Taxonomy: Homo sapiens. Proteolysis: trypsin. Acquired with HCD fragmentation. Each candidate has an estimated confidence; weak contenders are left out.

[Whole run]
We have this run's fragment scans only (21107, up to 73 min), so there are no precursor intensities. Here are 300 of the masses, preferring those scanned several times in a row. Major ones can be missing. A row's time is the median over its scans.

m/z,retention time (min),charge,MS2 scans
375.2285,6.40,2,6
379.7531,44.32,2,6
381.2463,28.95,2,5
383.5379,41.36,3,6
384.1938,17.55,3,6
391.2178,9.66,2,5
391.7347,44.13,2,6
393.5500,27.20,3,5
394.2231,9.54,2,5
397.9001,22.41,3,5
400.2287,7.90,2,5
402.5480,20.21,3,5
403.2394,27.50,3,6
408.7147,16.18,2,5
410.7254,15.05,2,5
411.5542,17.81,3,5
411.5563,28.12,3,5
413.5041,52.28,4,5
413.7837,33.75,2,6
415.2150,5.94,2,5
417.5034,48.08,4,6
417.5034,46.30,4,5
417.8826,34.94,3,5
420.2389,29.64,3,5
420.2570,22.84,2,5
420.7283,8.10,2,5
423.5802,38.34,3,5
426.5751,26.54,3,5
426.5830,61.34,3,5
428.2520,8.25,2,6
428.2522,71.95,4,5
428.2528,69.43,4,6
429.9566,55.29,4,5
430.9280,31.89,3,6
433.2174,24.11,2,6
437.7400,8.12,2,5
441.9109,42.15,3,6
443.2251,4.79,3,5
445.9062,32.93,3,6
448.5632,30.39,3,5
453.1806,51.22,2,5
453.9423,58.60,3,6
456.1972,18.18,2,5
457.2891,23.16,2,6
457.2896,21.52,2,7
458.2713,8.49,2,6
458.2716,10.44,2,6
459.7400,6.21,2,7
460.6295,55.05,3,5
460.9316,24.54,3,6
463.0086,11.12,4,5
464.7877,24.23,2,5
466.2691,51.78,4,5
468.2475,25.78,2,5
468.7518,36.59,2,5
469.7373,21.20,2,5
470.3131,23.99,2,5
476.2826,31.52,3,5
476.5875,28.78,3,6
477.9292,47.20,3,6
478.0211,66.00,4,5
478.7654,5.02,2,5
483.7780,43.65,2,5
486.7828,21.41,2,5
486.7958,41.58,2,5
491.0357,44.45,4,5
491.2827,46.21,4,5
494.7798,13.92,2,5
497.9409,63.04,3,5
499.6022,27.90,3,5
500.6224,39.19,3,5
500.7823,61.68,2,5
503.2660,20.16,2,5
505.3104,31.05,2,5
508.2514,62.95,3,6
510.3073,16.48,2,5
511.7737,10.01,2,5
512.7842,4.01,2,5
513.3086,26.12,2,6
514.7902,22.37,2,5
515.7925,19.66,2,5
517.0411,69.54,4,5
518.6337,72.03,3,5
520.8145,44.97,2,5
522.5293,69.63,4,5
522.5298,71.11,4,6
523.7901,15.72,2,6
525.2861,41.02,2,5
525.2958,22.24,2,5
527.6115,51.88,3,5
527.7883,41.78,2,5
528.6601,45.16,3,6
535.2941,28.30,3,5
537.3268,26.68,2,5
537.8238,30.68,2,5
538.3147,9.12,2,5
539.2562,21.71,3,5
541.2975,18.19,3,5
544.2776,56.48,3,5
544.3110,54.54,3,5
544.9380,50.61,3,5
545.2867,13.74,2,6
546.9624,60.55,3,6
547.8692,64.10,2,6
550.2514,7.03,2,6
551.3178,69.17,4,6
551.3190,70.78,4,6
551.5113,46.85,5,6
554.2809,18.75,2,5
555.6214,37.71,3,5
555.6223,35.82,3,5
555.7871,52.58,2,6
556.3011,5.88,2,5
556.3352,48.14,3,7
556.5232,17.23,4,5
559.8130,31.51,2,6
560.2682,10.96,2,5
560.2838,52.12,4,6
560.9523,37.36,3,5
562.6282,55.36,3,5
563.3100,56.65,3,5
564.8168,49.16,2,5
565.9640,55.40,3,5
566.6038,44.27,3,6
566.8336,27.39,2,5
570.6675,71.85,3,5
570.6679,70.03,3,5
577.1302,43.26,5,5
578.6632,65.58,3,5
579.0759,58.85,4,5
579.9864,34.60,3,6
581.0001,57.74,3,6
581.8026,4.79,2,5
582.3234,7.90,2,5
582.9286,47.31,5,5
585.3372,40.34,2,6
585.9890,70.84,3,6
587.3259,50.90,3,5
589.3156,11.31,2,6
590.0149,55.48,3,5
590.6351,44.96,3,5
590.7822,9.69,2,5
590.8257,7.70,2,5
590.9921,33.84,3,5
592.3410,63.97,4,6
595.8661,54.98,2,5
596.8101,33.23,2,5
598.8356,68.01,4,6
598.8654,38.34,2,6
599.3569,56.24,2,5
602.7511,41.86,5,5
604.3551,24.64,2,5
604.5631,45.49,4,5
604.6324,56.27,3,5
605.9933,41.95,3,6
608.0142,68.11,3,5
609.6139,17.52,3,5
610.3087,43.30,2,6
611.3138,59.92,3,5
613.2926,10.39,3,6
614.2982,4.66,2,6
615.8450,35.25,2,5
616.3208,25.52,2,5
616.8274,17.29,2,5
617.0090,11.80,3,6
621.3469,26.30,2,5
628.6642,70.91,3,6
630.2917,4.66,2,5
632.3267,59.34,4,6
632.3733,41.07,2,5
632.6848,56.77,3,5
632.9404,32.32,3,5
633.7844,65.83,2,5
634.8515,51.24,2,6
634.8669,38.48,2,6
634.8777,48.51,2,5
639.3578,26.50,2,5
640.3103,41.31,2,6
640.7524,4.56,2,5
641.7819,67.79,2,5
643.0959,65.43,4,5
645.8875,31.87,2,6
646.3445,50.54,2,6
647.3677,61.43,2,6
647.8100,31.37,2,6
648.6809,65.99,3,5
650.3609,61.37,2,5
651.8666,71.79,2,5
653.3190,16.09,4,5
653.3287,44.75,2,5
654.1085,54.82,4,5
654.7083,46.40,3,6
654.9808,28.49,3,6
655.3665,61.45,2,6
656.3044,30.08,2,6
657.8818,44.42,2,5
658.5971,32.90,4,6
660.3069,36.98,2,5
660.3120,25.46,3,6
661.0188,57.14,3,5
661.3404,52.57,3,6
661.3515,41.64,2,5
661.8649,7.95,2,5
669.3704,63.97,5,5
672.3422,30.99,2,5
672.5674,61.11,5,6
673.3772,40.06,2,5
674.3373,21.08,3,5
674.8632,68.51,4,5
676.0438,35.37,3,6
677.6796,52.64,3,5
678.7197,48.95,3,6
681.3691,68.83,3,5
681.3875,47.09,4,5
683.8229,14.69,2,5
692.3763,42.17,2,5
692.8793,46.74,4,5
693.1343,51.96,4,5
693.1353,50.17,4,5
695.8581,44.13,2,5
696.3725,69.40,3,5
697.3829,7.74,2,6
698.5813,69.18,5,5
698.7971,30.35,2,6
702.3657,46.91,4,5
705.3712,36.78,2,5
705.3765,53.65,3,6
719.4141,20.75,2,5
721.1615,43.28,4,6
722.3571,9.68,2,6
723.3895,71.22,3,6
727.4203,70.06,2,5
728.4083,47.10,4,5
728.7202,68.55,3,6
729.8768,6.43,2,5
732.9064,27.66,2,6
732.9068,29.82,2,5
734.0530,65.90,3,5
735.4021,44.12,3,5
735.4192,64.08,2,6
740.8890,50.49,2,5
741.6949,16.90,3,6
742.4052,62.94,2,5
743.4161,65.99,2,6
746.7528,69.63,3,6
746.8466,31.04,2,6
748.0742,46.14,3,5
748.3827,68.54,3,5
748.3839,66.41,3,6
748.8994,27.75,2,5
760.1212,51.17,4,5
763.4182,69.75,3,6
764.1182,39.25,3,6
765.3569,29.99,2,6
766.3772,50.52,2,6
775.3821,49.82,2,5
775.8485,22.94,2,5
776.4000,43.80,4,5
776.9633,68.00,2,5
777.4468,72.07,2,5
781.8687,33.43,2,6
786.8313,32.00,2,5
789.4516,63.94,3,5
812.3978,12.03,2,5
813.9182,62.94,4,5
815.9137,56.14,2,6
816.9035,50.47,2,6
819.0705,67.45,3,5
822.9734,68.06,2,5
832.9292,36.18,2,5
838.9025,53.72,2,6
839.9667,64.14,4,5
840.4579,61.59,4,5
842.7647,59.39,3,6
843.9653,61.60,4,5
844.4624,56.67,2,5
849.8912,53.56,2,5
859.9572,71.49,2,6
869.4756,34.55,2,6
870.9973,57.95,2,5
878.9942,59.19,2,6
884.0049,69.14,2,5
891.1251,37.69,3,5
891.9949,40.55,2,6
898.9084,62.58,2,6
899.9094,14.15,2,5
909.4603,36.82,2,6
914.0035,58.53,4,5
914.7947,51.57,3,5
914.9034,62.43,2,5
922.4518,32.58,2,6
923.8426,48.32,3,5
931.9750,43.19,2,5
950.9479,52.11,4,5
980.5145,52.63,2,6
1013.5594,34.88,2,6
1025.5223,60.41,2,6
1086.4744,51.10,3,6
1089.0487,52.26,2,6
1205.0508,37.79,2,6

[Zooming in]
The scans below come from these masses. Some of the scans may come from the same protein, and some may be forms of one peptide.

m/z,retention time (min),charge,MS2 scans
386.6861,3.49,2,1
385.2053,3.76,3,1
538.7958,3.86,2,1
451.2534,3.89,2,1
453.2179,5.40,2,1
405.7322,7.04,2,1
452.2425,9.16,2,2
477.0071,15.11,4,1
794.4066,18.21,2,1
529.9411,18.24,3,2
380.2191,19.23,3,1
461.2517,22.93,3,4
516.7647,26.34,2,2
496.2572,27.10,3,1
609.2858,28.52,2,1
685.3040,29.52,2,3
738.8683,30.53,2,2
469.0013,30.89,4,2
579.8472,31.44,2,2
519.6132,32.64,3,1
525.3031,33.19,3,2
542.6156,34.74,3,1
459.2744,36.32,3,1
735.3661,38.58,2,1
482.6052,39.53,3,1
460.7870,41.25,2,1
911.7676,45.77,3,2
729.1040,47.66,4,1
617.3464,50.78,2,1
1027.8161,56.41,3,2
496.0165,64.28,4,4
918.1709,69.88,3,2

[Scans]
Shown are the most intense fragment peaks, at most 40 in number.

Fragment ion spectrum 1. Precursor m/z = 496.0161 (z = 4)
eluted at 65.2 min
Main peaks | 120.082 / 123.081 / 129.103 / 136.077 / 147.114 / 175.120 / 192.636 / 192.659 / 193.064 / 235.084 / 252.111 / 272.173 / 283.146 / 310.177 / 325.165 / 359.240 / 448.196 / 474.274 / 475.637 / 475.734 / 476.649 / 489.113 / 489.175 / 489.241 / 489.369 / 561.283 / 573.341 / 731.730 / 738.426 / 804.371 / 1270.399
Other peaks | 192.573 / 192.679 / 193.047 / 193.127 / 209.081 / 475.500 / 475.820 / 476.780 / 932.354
Assignments: nothing assigned
Sequences that fit: not identified

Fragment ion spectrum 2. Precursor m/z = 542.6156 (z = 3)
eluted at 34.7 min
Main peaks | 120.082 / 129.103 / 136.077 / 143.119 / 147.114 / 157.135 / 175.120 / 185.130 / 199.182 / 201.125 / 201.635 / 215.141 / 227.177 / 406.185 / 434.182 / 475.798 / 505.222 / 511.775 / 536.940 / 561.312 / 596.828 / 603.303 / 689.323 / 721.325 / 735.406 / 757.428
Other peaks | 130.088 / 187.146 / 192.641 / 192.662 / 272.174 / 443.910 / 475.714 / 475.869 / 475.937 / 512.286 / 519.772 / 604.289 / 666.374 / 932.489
Assignments: Imm-Y (136.077), y1 (175.120), y3^2 (201.635), a4 (406.185), b4 (434.182), y12^3 (443.910), b5 (505.222), y9^2 (511.775), p-NH3^3 (536.940), y10^2 (561.312), y11^2 (596.828), b6 (604.289)
Sequences that fit:
1) (-17.03)-QGQHAVSAYLADARR (0.90)
Source protein: Regulator of telomere elongation helicase 1 (RTEL1, Q9NZ71)

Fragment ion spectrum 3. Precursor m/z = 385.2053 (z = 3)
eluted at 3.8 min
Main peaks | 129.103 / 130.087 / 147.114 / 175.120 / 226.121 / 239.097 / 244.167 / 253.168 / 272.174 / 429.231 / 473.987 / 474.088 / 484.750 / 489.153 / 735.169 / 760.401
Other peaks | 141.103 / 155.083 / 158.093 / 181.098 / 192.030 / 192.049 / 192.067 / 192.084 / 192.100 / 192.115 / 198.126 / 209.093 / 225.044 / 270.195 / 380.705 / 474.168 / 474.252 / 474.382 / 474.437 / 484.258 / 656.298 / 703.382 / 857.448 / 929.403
Assignments: y1-H2O (129.103), y1-NH3 (130.087), a2 (141.103), y1 (147.114), y7^2 (380.705), y8^2 (429.231), y9-H2O^2 (484.258), y9-NH3^2 (484.750), y6 (703.382), y7 (760.401), y8 (857.448)
Sequences that fit:
1) APQPGPSRSEK (0.90)
Source protein: Regulator of telomere elongation helicase 1 (RTEL1, Q9NZ71)

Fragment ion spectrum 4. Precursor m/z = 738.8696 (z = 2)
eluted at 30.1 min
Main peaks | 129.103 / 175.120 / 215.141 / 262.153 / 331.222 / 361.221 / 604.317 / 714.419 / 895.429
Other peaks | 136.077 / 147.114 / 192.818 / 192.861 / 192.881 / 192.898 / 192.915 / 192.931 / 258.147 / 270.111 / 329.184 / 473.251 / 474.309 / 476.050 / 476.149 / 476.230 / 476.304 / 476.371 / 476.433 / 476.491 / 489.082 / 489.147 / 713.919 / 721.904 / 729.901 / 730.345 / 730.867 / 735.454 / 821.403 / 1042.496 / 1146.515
Assignments: y1 (175.120), b3 (270.111), internal-QLS (329.184), y2 (331.222), y11^2 (604.317), y7-NH3 (821.403), b12 (1146.515)
Sequences that fit:
1) GPDGAQLSSAFDRR (0.60)
Source protein: Regulator of telomere elongation helicase 1 (RTEL1, Q9NZ71), if the peptide is right

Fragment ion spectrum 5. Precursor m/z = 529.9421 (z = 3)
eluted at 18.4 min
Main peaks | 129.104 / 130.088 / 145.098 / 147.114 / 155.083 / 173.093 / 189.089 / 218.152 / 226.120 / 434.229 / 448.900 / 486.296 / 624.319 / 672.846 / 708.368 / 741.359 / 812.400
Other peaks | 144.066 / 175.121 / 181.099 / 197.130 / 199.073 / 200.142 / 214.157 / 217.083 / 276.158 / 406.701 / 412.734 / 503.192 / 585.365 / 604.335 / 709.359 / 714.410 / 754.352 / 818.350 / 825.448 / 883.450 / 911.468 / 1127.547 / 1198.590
Assignments: y1-H2O (129.104), y1-NH3 (130.088), a2 (145.098), y1 (147.114), b2-H2O (155.083), b2 (173.093), internal-SE-CO (189.089), internal-SE-H2O (199.073), y2-H2O (200.142), internal-SE (217.083), y2 (218.152), b3-H2O (226.120), y4 (434.229), y13^3 (448.900), y6 (604.335), y12^2 (624.319), y13^2 (672.846), y14^2 (708.368)
Sequences that fit:
1) ATAPSVRGEDAVSEAK (0.90)
Source protein: Regulator of telomere elongation helicase 1 (RTEL1, Q9NZ71)

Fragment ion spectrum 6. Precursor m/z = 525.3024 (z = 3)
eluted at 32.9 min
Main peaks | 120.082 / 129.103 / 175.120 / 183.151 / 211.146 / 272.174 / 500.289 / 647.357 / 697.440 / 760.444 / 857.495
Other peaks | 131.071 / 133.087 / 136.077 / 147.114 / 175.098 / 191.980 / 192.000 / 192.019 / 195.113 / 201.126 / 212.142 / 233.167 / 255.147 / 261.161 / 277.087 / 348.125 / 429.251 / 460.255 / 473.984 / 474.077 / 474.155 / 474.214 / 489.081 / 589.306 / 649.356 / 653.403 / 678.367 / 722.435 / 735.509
Assignments: Imm-F (120.082), y1 (175.120), internal-PL-CO (183.151), internal-PL (211.146), b2-CH4SO (212.142), internal-LF-CO (233.167), y2-NH3 (255.147), internal-LF (261.161), y2 (272.174), internal-M(+15.99)E (277.087), internal-M(+15.99)EA (348.125), y7^2 (429.251), y4 (500.289), b5 (589.306), y5 (647.357), b6-CH4SO (653.403), y6 (760.444), y7 (857.495)
Sequences that fit:
1) KM(+15.99)EALKPLFVEPR (0.99)
Source protein: Regulator of telomere elongation helicase 1 (RTEL1, Q9NZ71)

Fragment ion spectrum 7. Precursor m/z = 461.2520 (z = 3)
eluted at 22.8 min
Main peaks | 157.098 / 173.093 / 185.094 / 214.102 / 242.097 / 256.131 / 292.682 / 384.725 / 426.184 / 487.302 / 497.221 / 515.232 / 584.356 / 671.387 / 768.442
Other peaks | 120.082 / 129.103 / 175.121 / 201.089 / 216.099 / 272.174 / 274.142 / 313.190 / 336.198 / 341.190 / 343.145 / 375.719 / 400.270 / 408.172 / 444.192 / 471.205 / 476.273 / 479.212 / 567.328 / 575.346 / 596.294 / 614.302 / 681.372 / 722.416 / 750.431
Assignments: nothing assigned
Sequences that fit: no reliable match

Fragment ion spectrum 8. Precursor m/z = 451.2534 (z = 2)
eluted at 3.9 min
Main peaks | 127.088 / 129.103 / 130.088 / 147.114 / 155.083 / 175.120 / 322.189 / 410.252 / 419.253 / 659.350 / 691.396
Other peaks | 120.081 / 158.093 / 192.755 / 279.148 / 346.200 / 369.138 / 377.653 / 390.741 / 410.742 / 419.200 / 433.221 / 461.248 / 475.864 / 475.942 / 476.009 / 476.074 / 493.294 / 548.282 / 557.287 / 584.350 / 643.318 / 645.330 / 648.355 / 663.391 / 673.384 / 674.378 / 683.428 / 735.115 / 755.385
Assignments: a2 (127.088), y1-H2O (129.103), y1-NH3 (130.088), y1 (147.114), b2 (155.083), b5^2 (279.148), b4 (410.252), p-CH4SO^2 (419.253), b5-CH4SO (493.294), b5 (557.287), y5-CH4SO (584.350), y5 (648.355), b7-CH4SO (691.396), b7 (755.385)
Sequences that fit:
1) GPVRM(+15.99)PTK (0.99)
Source protein: Small ribosomal subunit protein uS10 (RPS20, P60866)

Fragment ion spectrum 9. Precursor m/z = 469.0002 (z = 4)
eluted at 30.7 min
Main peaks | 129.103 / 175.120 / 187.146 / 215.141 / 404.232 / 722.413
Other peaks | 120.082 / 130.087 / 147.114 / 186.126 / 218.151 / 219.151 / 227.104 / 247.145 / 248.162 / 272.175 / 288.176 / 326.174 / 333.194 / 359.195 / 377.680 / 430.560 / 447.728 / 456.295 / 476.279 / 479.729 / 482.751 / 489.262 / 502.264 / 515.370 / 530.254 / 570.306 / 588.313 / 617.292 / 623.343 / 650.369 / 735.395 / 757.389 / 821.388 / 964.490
Assignments: Imm-F (120.082), y1-H2O (129.103), y1-NH3 (130.087), y1 (147.114), y2 (218.151), b4 (404.232), y8-CH4SO^2 (447.728), y8^2 (479.729), y9^2 (530.254), b6-H2O (570.306), b6 (588.313), y7-CH4SO (757.389), y7 (821.388)
Sequences that fit:
1) AGKFPSLLTHNENM(+15.99)VAK (0.90)
Source protein: Large ribosomal subunit protein uL1 (RPL10A, P62906)

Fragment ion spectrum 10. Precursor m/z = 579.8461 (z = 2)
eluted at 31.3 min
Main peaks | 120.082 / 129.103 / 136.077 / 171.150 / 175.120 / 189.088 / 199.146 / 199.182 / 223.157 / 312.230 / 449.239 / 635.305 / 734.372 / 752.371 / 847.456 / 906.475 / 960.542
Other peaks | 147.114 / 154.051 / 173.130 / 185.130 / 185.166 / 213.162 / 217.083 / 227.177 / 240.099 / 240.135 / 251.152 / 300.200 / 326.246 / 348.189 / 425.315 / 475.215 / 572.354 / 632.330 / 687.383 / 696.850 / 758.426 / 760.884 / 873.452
Assignments: y1-H2O (129.103), y1 (147.114), a2 (171.150), internal-VL-CO (185.166), b2 (199.146), internal-LI-CO (199.182), internal-VL (213.162), internal-LI (227.177), b3 (312.230), internal-VLI (326.246), y4 (348.189), b4 (425.315), y5 (449.239), y7 (635.305), y8 (734.372), y9 (847.456), y10 (960.542)
Sequences that fit:
1) VVLIVGETGSGK (0.99)
Source protein: 3'-5' RNA helicase YTHDC2 (YTHDC2, Q9H6S0)

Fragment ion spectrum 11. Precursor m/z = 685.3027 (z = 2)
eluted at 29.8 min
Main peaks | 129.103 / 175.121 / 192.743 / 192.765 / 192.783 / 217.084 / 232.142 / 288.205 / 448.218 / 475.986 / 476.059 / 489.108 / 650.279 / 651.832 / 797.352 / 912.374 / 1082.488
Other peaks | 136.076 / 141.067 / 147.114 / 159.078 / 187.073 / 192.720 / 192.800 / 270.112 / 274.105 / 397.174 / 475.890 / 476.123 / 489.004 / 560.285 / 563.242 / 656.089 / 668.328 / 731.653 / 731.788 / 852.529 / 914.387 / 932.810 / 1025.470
Assignments: b2-H2O (141.067), b2 (159.078), y1 (175.121), internal-EG (187.073), internal-SE (217.084), y2 (232.142), b3-H2O (270.112), internal-SEG (274.105), y4 (448.218), y5 (563.242), y6 (650.279), y7 (797.352), y8 (912.374), y9 (1025.470), y10 (1082.488)
Sequences that fit:
1) ASEGLDFSDTN(+0.98)GR (0.98)
Source protein: Regulator of telomere elongation helicase 1 (RTEL1, Q9NZ71)

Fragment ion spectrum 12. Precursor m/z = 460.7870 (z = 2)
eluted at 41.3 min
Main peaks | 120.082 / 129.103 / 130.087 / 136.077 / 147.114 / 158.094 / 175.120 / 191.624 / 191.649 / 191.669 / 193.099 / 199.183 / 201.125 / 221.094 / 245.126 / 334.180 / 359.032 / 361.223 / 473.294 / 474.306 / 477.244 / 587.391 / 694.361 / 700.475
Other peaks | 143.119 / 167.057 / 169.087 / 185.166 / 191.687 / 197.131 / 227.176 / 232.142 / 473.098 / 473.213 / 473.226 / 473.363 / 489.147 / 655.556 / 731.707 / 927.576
Assignments: Imm-Y (136.077), y1-NH3 (158.094), y1 (175.120), a2 (193.099), internal-LI-CO (199.183), b2 (221.094), internal-LI (227.176), y2-NH3 (245.126), b3 (334.180), y3 (361.223), y4 (474.306), y5 (587.391), y6 (700.475)
Sequences that fit:
1) GYLIIVSR (0.99)
Source protein: Vacuolar protein sorting-associated protein 11 homolog (VPS11, Q9H270)

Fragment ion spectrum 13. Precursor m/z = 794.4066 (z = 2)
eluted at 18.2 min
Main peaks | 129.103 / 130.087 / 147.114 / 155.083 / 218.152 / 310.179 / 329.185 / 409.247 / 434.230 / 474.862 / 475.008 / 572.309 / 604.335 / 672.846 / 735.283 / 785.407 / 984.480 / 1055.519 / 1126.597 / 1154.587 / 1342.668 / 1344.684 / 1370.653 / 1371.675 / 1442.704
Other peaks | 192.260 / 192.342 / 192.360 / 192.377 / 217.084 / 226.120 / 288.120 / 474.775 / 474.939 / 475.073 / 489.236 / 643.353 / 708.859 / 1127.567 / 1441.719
The same neutral mass as scan 5, at another charge and at about the same time. Shared peaks include that scan's y1, y2, y4, y6 and y13^2.
Assignments: y1-H2O (129.103), y1-NH3 (130.087), y1 (147.114), b2-H2O (155.083), internal-SE (217.084), y2 (218.152), b3-H2O (226.120), internal-SEA (288.120), y3-H2O (329.185), y4 (434.230), y6 (604.335), y13^2 (672.846), p-H2O^2 (785.407), b10 (984.480), b11 (1055.519), a12 (1126.597), b12 (1154.587), a14 (1342.668), y13 (1344.684), b14 (1370.653)
Sequences that fit:
1) ATAPSVRGEDAVSEAK (0.90)
Source protein: Regulator of telomere elongation helicase 1 (RTEL1, Q9NZ71)

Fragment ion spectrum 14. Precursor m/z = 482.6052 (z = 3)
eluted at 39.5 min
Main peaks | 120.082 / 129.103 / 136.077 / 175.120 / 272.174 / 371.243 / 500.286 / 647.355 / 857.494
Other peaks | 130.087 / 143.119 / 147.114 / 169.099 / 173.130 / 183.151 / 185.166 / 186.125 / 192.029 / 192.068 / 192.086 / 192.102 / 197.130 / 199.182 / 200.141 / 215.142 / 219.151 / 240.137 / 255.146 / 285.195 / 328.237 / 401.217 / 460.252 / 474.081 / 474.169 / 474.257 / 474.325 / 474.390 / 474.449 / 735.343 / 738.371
Relative to scan 6, this peptide measures about 128.09 Da lighter. Shared peaks include scan 6's y1, y2, y4, y5 and y7.
Assignments: Imm-F (120.082), y1 (175.120), y2-NH3 (255.146), y2 (272.174), y3 (401.217), y4 (500.286), y5 (647.355), y7 (857.494)
Sequences that fit:
1) M(+15.99)EALKPLFVEPR (0.99)
Source protein: Regulator of telomere elongation helicase 1 (RTEL1, Q9NZ71)

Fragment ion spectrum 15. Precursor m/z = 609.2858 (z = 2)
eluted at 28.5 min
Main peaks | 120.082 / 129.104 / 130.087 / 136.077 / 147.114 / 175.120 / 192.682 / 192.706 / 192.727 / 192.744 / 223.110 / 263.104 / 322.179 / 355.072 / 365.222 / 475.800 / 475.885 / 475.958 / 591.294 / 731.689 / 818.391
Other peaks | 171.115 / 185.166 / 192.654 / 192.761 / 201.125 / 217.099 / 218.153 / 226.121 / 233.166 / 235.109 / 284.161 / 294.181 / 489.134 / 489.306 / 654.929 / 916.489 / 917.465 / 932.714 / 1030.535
Assignments: nothing assigned
Sequences that fit: unknown

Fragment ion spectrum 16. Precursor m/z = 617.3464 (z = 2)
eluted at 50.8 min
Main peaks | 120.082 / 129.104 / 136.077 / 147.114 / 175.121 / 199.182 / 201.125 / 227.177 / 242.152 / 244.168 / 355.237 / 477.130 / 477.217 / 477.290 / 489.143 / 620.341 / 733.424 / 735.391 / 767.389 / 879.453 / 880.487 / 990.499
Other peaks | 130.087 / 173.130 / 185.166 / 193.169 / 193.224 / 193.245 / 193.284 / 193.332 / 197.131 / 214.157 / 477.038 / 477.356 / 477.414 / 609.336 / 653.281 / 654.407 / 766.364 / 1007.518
Assignments: nothing assigned
Sequences that fit: no peptide assigned

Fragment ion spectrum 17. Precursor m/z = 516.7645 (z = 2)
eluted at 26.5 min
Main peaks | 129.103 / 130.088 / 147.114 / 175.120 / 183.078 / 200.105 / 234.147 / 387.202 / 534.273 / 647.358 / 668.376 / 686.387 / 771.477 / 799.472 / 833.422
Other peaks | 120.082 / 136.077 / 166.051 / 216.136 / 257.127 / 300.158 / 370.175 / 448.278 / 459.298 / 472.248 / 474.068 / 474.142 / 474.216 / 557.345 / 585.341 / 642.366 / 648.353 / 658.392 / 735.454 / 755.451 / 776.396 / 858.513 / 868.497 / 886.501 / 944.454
Assignments: Imm-F (120.082), y1 (175.120), b2-NH3 (183.078), b2 (200.105), b3 (257.127), internal-GEL (300.158), y3-NH3 (370.175), y3 (387.202), y4 (534.273), y5 (647.358), y6 (776.396), y7 (833.422), y8-NH3 (944.454)
Sequences that fit:
1) AQGELFPDR (0.99)
Source protein: Regulator of telomere elongation helicase 1 (RTEL1, Q9NZ71)
Likely co-fragmented peptide: DRSILTLSK, 2+, precursor 516.81. Ions: y1 (147.114), y2 (234.147), y4 (448.278), b5 (585.341), b6 (686.387), b7 (799.472), b8 (886.501)

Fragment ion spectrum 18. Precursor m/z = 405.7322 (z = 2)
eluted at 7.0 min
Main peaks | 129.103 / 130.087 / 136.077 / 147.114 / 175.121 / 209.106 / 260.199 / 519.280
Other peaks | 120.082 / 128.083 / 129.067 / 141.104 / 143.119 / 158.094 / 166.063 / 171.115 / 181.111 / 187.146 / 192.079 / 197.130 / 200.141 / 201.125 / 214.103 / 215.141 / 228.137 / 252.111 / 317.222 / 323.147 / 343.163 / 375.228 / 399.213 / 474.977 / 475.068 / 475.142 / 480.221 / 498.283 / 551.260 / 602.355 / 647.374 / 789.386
Assignments: y1-H2O (129.103), y1-NH3 (130.087), y1 (147.114), a2 (181.111), b2 (209.106), y2 (260.199), b3 (323.147), internal-NID (343.163), y3 (375.228), internal-HNID (480.221), b5 (551.260), y5 (602.355)
Sequences that fit:
1) AHNIDLK (0.99)
Source protein: Regulator of telomere elongation helicase 1 (RTEL1, Q9NZ71)

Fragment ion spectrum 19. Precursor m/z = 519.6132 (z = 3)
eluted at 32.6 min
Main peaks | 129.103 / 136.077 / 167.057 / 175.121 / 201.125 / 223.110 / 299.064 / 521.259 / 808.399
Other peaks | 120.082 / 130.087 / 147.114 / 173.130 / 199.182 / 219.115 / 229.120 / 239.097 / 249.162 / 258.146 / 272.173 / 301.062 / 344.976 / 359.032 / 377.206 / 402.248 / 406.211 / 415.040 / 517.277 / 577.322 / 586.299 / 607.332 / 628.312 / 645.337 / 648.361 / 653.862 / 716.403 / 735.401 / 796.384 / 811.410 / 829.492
Assignments: Imm-F (120.082), y1-H2O (129.103), y1-NH3 (130.087), Imm-Y (136.077), y1 (147.114), a2 (223.110), y2-H2O (258.146), y3 (377.206), b4 (521.259), y5 (577.322), y11-NH3^2 (645.337), y6 (648.361), y11^2 (653.862), y12^2 (735.401), b6 (796.384)
Sequences that fit:
1) SYNRFQIATVTEK (0.99)
Source protein: Proteasome subunit beta type-4 (PSMB4, P28070)

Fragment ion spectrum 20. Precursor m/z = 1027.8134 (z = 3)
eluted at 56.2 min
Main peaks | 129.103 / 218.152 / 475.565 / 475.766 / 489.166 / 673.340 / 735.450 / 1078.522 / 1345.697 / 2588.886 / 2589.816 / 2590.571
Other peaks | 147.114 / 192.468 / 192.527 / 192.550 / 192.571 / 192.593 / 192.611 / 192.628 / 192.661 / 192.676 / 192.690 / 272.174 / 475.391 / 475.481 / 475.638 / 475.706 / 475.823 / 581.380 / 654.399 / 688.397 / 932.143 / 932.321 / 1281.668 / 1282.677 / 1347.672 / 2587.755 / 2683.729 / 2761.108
Assignments: y1-H2O (129.103), y1 (147.114), y2 (218.152), y12^2 (673.340), y6 (688.397), y9 (1078.522), y12 (1345.697)
Sequences that fit:
1) AAQQGEPHPEFSADSPSPGLNM(+15.99)ELEDIAK (0.60)
Source protein: Regulator of telomere elongation helicase 1 (RTEL1, Q9NZ71), if the peptide is right

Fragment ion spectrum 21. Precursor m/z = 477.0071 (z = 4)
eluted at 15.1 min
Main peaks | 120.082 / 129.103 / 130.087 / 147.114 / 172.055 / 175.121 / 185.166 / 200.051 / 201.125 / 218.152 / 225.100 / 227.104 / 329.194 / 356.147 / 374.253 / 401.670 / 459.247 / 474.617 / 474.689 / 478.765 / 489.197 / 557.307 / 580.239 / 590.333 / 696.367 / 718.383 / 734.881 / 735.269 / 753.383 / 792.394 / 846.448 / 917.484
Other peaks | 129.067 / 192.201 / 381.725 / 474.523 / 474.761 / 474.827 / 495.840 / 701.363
Assignments: y1-H2O (129.103), y1-NH3 (130.087), y1 (147.114), a2 (185.166), y2-NH3 (201.125), y2 (218.152), internal-PEE (356.147), y3 (374.253), y9^2 (459.247), y11^2 (557.307), y5 (590.333), y6-NH3 (701.363), y6 (718.383), y14^2 (734.881), b7 (792.394), y8 (846.448), y9 (917.484)
Sequences that fit:
1) LVSHPEEPVAGAQTDRAK (0.99)
Source protein: Regulator of telomere elongation helicase 1 (RTEL1, Q9NZ71)

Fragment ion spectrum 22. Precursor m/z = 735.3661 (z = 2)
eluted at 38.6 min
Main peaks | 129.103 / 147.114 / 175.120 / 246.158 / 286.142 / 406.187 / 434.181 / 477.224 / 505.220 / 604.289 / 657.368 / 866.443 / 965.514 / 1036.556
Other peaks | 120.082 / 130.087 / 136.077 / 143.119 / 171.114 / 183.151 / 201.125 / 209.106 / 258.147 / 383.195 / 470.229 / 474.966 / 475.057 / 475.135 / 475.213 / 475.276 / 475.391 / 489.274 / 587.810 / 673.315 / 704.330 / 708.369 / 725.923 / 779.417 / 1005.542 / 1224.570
Compared with scan 2, the neutral mass is about 156.11 Da lighter. The peaks in common include that scan's b4, b5, b6 and y1.
Assignments: Imm-Y (136.077), internal-AV-CO (143.119), internal-AV (171.114), y1 (175.120), internal-HA (209.106), y2 (246.158), internal-AVS (258.147), a4 (406.187), b4 (434.181), a5 (477.224), b5 (505.220), b6 (604.289), b7-H2O (673.315), y6 (708.369), y7 (779.417), y8 (866.443), y9 (965.514), y10 (1036.556), b12 (1224.570)
Sequences that fit:
1) (-17.03)-QGQHAVSAYLADAR (0.99)
Source protein: Regulator of telomere elongation helicase 1 (RTEL1, Q9NZ71)

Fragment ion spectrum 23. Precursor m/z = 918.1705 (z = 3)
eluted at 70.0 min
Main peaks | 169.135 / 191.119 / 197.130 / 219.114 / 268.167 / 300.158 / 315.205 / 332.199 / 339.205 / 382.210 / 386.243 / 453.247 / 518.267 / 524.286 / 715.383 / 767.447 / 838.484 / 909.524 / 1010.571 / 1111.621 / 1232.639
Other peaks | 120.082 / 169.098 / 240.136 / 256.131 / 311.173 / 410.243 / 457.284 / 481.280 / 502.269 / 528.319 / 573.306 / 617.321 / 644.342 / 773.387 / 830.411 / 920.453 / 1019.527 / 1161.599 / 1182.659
Assignments: Imm-F (120.082), internal-AP (169.098), internal-PV-CO (169.135), a2 (191.119), internal-PV (197.130), b2 (219.114), internal-AAP (240.136), internal-PSA (256.131), internal-APV (268.167), internal-LAD (300.158), internal-AAAP (311.173), y3 (315.205), b3 (332.199), internal-AAPV (339.205), internal-PAAAA (382.210), y4 (386.243), internal-PVAAA (410.243), internal-PAAAAA (453.247), y5 (457.284), internal-PSAFV (502.269), b5 (518.267), y6 (528.319), internal-PSAFVA (573.306), y9 (767.447), b8 (773.387), y10 (838.484), y11 (909.524), b9 (920.453), y12 (1010.571), b10 (1019.527), y13 (1111.621), b12 (1161.599), y14 (1182.659), b13 (1232.639)
Sequences that fit:
1) AFLADPSAFVAAAPVAAATTAAPAAAAAPAK (0.99)
Source protein: Large ribosomal subunit protein uL10 (RPLP0, P05388)

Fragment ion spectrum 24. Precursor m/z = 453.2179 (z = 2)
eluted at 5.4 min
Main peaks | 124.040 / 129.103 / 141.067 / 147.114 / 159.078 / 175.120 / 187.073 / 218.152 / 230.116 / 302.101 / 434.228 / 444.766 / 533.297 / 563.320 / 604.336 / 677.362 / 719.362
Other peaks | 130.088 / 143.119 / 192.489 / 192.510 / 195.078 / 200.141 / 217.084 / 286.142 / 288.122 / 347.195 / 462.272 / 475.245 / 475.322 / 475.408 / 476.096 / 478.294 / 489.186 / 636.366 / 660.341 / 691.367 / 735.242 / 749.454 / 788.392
Against scan 13, the neutral mass is about 682.38 Da lighter. Shared peaks include that scan's y1, y2, y4 and y6. Shifted by that mass: that scan's b10 to 302.101 (b3 here).
Assignments: y1-H2O (129.103), y1-NH3 (130.088), y1 (147.114), a2 (159.078), b2 (187.073), y2-H2O (200.141), internal-SE (217.084), y2 (218.152), internal-DAV (286.142), internal-SEA (288.122), b3 (302.101), y3 (347.195), y4 (434.228), y5 (533.297), y6 (604.336), y7 (719.362)
Sequences that fit:
1) GEDAVSEAK (0.99)
Source protein: Regulator of telomere elongation helicase 1 (RTEL1, Q9NZ71)

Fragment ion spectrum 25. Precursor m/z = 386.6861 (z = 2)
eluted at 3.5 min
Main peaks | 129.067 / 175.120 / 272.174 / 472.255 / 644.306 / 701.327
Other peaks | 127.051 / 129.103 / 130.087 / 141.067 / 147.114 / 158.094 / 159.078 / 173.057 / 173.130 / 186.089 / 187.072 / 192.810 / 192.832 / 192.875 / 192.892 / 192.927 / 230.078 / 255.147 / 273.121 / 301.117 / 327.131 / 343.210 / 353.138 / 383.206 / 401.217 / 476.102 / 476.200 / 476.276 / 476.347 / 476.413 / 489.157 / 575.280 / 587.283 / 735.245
Assignments: y1-NH3 (158.094), b2 (173.057), y1 (175.120), b3 (230.078), y2-NH3 (255.147), y2 (272.174), a4 (273.121), b4 (301.117), y3 (343.210), y4 (472.255)
Sequences that fit:
1) DGGAEAPR (0.95)
Source protein: EH domain-binding protein 1-like protein 1 (EHBP1L1, Q8N3D4)
Likely co-fragmented peptide: AGGDAEPR, 2+, precursor 386.68. Ions: b2 (129.067), b3 (186.089), y3 (401.217), y5 (587.283), y6 (644.306), y7 (701.327)

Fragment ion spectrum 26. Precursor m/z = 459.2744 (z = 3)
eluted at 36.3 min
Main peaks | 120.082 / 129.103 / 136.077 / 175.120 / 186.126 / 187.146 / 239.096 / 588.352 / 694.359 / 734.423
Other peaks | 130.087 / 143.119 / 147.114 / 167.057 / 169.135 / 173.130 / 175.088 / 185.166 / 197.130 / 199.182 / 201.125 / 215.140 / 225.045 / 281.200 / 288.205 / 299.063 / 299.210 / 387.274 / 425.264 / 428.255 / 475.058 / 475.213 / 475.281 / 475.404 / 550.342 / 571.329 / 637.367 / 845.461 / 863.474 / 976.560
Assignments: Imm-Y (136.077), y1 (175.120), internal-GK (186.126), a2 (187.146), b2-H2O (197.130), b2 (215.140), y2 (288.205), internal-IGK (299.210), y3 (387.274), internal-GKLE (428.255), y4 (550.342), y5 (637.367), y6 (734.423), y7-H2O (845.461), y7 (863.474), y8 (976.560)
Sequences that fit:
1) TIGKLEPSYVIR (0.99)
Source protein: Vacuolar protein sorting-associated protein 11 homolog (VPS11, Q9H270)

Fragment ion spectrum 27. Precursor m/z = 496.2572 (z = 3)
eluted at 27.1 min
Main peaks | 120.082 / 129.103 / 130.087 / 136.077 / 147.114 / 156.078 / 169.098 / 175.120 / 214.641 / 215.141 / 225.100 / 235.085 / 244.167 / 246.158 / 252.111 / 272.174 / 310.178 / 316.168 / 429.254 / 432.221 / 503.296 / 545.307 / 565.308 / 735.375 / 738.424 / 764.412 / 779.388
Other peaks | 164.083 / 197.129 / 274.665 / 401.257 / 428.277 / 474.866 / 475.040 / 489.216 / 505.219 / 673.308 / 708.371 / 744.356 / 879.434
Against scan 22, the neutral mass is about 17.03 Da heavier. Recurring here: scan 22's y1, y2 and y6.
Assignments: Imm-Y (136.077), y1 (175.120), y2 (246.158), y4 (432.221), b5-NH3 (505.219), y5 (545.307), y6 (708.371), b8 (779.388)
Sequences that fit:
1) QGQHAVSAYLADAR (0.90)
Source protein: Regulator of telomere elongation helicase 1 (RTEL1, Q9NZ71)

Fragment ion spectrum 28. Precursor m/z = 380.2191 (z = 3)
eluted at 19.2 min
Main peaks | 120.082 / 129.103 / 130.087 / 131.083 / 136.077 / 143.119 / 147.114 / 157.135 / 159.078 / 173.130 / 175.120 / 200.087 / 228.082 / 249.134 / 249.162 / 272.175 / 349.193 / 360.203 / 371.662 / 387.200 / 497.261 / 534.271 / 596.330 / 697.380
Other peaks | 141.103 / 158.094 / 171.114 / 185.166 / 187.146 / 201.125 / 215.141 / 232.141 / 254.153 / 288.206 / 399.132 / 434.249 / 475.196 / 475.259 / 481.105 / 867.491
Assignments: a2 (131.083), internal-LG-CO (143.119), y1-NH3 (158.094), b2 (159.078), internal-LG (171.114), internal-TV-CO (173.130), y1 (175.120), internal-IT-CO (187.146), internal-TV (201.125), internal-IT (215.141), y2 (232.141), y4^2 (249.134), b3-H2O (254.153), y6^2 (349.193), y3 (360.203), y8^2 (434.249), y4 (497.261), y5 (596.330), y6 (697.380), y8 (867.491)
Sequences that fit:
1) SALGITVHQGR (0.99)
Source protein: Kelch-like ECH-associated protein 1 (KEAP1, Q14145)

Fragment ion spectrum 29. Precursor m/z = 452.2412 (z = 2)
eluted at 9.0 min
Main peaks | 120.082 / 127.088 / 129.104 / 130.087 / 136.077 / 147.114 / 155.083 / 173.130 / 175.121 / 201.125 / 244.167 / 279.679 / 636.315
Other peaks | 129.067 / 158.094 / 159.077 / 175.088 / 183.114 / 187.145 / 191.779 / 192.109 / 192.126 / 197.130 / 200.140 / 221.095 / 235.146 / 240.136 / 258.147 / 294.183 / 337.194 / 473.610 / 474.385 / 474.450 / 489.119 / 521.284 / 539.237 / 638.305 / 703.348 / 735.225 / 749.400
Assignments: a2 (127.088), b2 (155.083), y1-NH3 (158.094), y1 (175.121), y3 (521.284), y4 (636.315), y5 (749.400)
Sequences that fit:
1) GPLDKW(+31.99)R (0.90)
Source protein: Large ribosomal subunit protein uL16 (RPL10, P27635) (or a close relative)

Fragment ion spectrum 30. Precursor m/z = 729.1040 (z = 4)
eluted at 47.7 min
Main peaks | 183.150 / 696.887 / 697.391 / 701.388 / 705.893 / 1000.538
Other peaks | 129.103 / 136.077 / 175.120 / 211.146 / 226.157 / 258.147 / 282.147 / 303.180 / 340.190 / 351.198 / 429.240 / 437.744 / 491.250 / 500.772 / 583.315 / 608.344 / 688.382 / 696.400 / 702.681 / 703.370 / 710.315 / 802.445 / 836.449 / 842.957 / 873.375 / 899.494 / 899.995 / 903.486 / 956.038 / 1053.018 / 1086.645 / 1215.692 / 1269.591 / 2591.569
Assignments: nothing assigned
Sequences that fit: unknown

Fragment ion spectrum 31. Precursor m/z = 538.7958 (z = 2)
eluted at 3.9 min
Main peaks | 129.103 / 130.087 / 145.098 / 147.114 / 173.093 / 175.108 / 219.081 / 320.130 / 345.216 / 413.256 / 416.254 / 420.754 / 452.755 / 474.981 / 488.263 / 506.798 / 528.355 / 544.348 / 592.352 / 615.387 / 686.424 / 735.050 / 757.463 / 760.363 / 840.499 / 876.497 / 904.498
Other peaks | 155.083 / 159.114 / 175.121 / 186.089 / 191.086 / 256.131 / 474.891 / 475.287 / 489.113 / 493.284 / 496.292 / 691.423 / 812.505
Assignments: y1-H2O (129.103), y1-NH3 (130.087), a2 (145.098), y1 (147.114), b2-H2O (155.083), b2 (173.093), internal-AM(+15.99)-CO (191.086), internal-AM(+15.99) (219.081), b3-CH4SO (256.131), b3 (320.130), y3 (345.216), y4 (416.254), y9-CH4SO^2 (420.754), y9^2 (452.755), p-CH4SO^2 (506.798), y5 (544.348), y6 (615.387), y7 (686.424), y8 (757.463), y9-CH4SO (840.499), y9 (904.498)
Sequences that fit:
1) TAM(+15.99)AAAKAPTK (0.99)
Source protein: Large ribosomal subunit protein eL24 (RPL24, P83731)

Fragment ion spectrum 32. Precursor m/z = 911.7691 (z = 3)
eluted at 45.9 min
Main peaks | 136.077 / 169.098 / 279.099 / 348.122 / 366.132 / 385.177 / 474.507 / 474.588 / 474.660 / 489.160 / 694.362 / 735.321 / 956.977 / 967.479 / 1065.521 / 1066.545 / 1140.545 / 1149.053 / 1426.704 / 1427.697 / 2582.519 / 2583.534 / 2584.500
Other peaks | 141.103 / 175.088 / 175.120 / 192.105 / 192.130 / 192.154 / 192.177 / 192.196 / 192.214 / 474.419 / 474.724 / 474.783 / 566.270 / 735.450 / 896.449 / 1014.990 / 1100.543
Assignments: Imm-Y (136.077), internal-AP-CO (141.103), internal-AP (169.098), y1 (175.120), b2 (279.099), b3-H2O (348.122), b3 (366.132), internal-PATD (385.177), y4 (566.270), y5 (694.362), y17^2 (956.977), y8-NH3 (1065.521), y20^2 (1100.543), y21-NH3^2 (1140.545), y21^2 (1149.053), y11 (1426.704), y11 13C (1427.697)
Sequences that fit:
1) YDSAPATDGSGTALGWTVAW(+31.99)KNNYR (0.20)
2) YDSAPATDGSGTALGW(+31.99)TVAWKNNYR (0.15)
These differ only in where the modification sits.
Source protein: Streptavidin (P22629, Streptomyces avidinii), a common contaminant, if the peptide is right

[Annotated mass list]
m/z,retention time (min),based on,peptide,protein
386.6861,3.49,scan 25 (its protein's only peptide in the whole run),DGGAEAPR,EHBP1L1 (rests on one peptide)
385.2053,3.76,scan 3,APQPGPSRSEK,RTEL1
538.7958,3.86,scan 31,TAM(+15.99)AAAKAPTK,RPL24
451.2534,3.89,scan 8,GPVRM(+15.99)PTK,RPS20
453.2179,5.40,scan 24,GEDAVSEAK,RTEL1
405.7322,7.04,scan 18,AHNIDLK,RTEL1
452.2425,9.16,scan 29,GPLDKW(+31.99)R,RPL10 (or a close relative)
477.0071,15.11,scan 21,LVSHPEEPVAGAQTDRAK,RTEL1
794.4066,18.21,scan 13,ATAPSVRGEDAVSEAK,RTEL1
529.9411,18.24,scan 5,ATAPSVRGEDAVSEAK,RTEL1
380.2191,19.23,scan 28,SALGITVHQGR,KEAP1
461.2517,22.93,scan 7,unknown,-
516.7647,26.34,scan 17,AQGELFPDR,RTEL1
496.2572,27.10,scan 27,QGQHAVSAYLADAR,RTEL1
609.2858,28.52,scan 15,unknown,-
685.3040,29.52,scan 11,ASEGLDFSDTN(+0.98)GR,RTEL1
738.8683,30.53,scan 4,GPDGAQLSSAFDRR (uncertain),"RTEL1, if the peptide is right"
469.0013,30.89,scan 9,AGKFPSLLTHNENM(+15.99)VAK,RPL10A
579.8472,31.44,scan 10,VVLIVGETGSGK,YTHDC2
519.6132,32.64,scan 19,SYNRFQIATVTEK,PSMB4
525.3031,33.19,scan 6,KM(+15.99)EALKPLFVEPR,RTEL1
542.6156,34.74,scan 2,(-17.03)-QGQHAVSAYLADARR,RTEL1
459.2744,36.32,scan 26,TIGKLEPSYVIR,VPS11
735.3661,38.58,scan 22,(-17.03)-QGQHAVSAYLADAR,RTEL1
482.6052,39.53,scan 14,M(+15.99)EALKPLFVEPR,RTEL1
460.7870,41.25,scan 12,GYLIIVSR,VPS11
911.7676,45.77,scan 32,YDSAPATDGSGTALGWTVAW(+31.99)KNNYR (only a guess),"Streptavidin (P22629) of Streptomyces avidinii, a contaminant, if the peptide is right"
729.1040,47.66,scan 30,unknown,-
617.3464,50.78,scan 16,unknown,-
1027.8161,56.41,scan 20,AAQQGEPHPEFSADSPSPGLNM(+15.99)ELEDIAK (uncertain),"RTEL1, if the peptide is right"
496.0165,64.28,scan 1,unknown,-
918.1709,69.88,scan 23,AFLADPSAFVAAAPVAAATTAAPAAAAAPAK,RPLP0

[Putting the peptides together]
- Scans 2, 3, 5, 6, 11, 13, 14, 17, 18, 21, 22, 24 and 27: 11 peptides of Regulator of telomere elongation helicase 1 (RTEL1, Q9NZ71). These scans cover residues 76-84, 237-243, 581-593, 627-639, 763-778, 880-897, 1055-1069 and 1163-1173 of its 1219 residues. Scans 4 and 20 may belong here too.
- Scans 12 and 26: 2 peptides of Vacuolar protein sorting-associated protein 11 homolog (VPS11, Q9H270). These scans cover residues 281-288 and 414-425 of its 941 residues.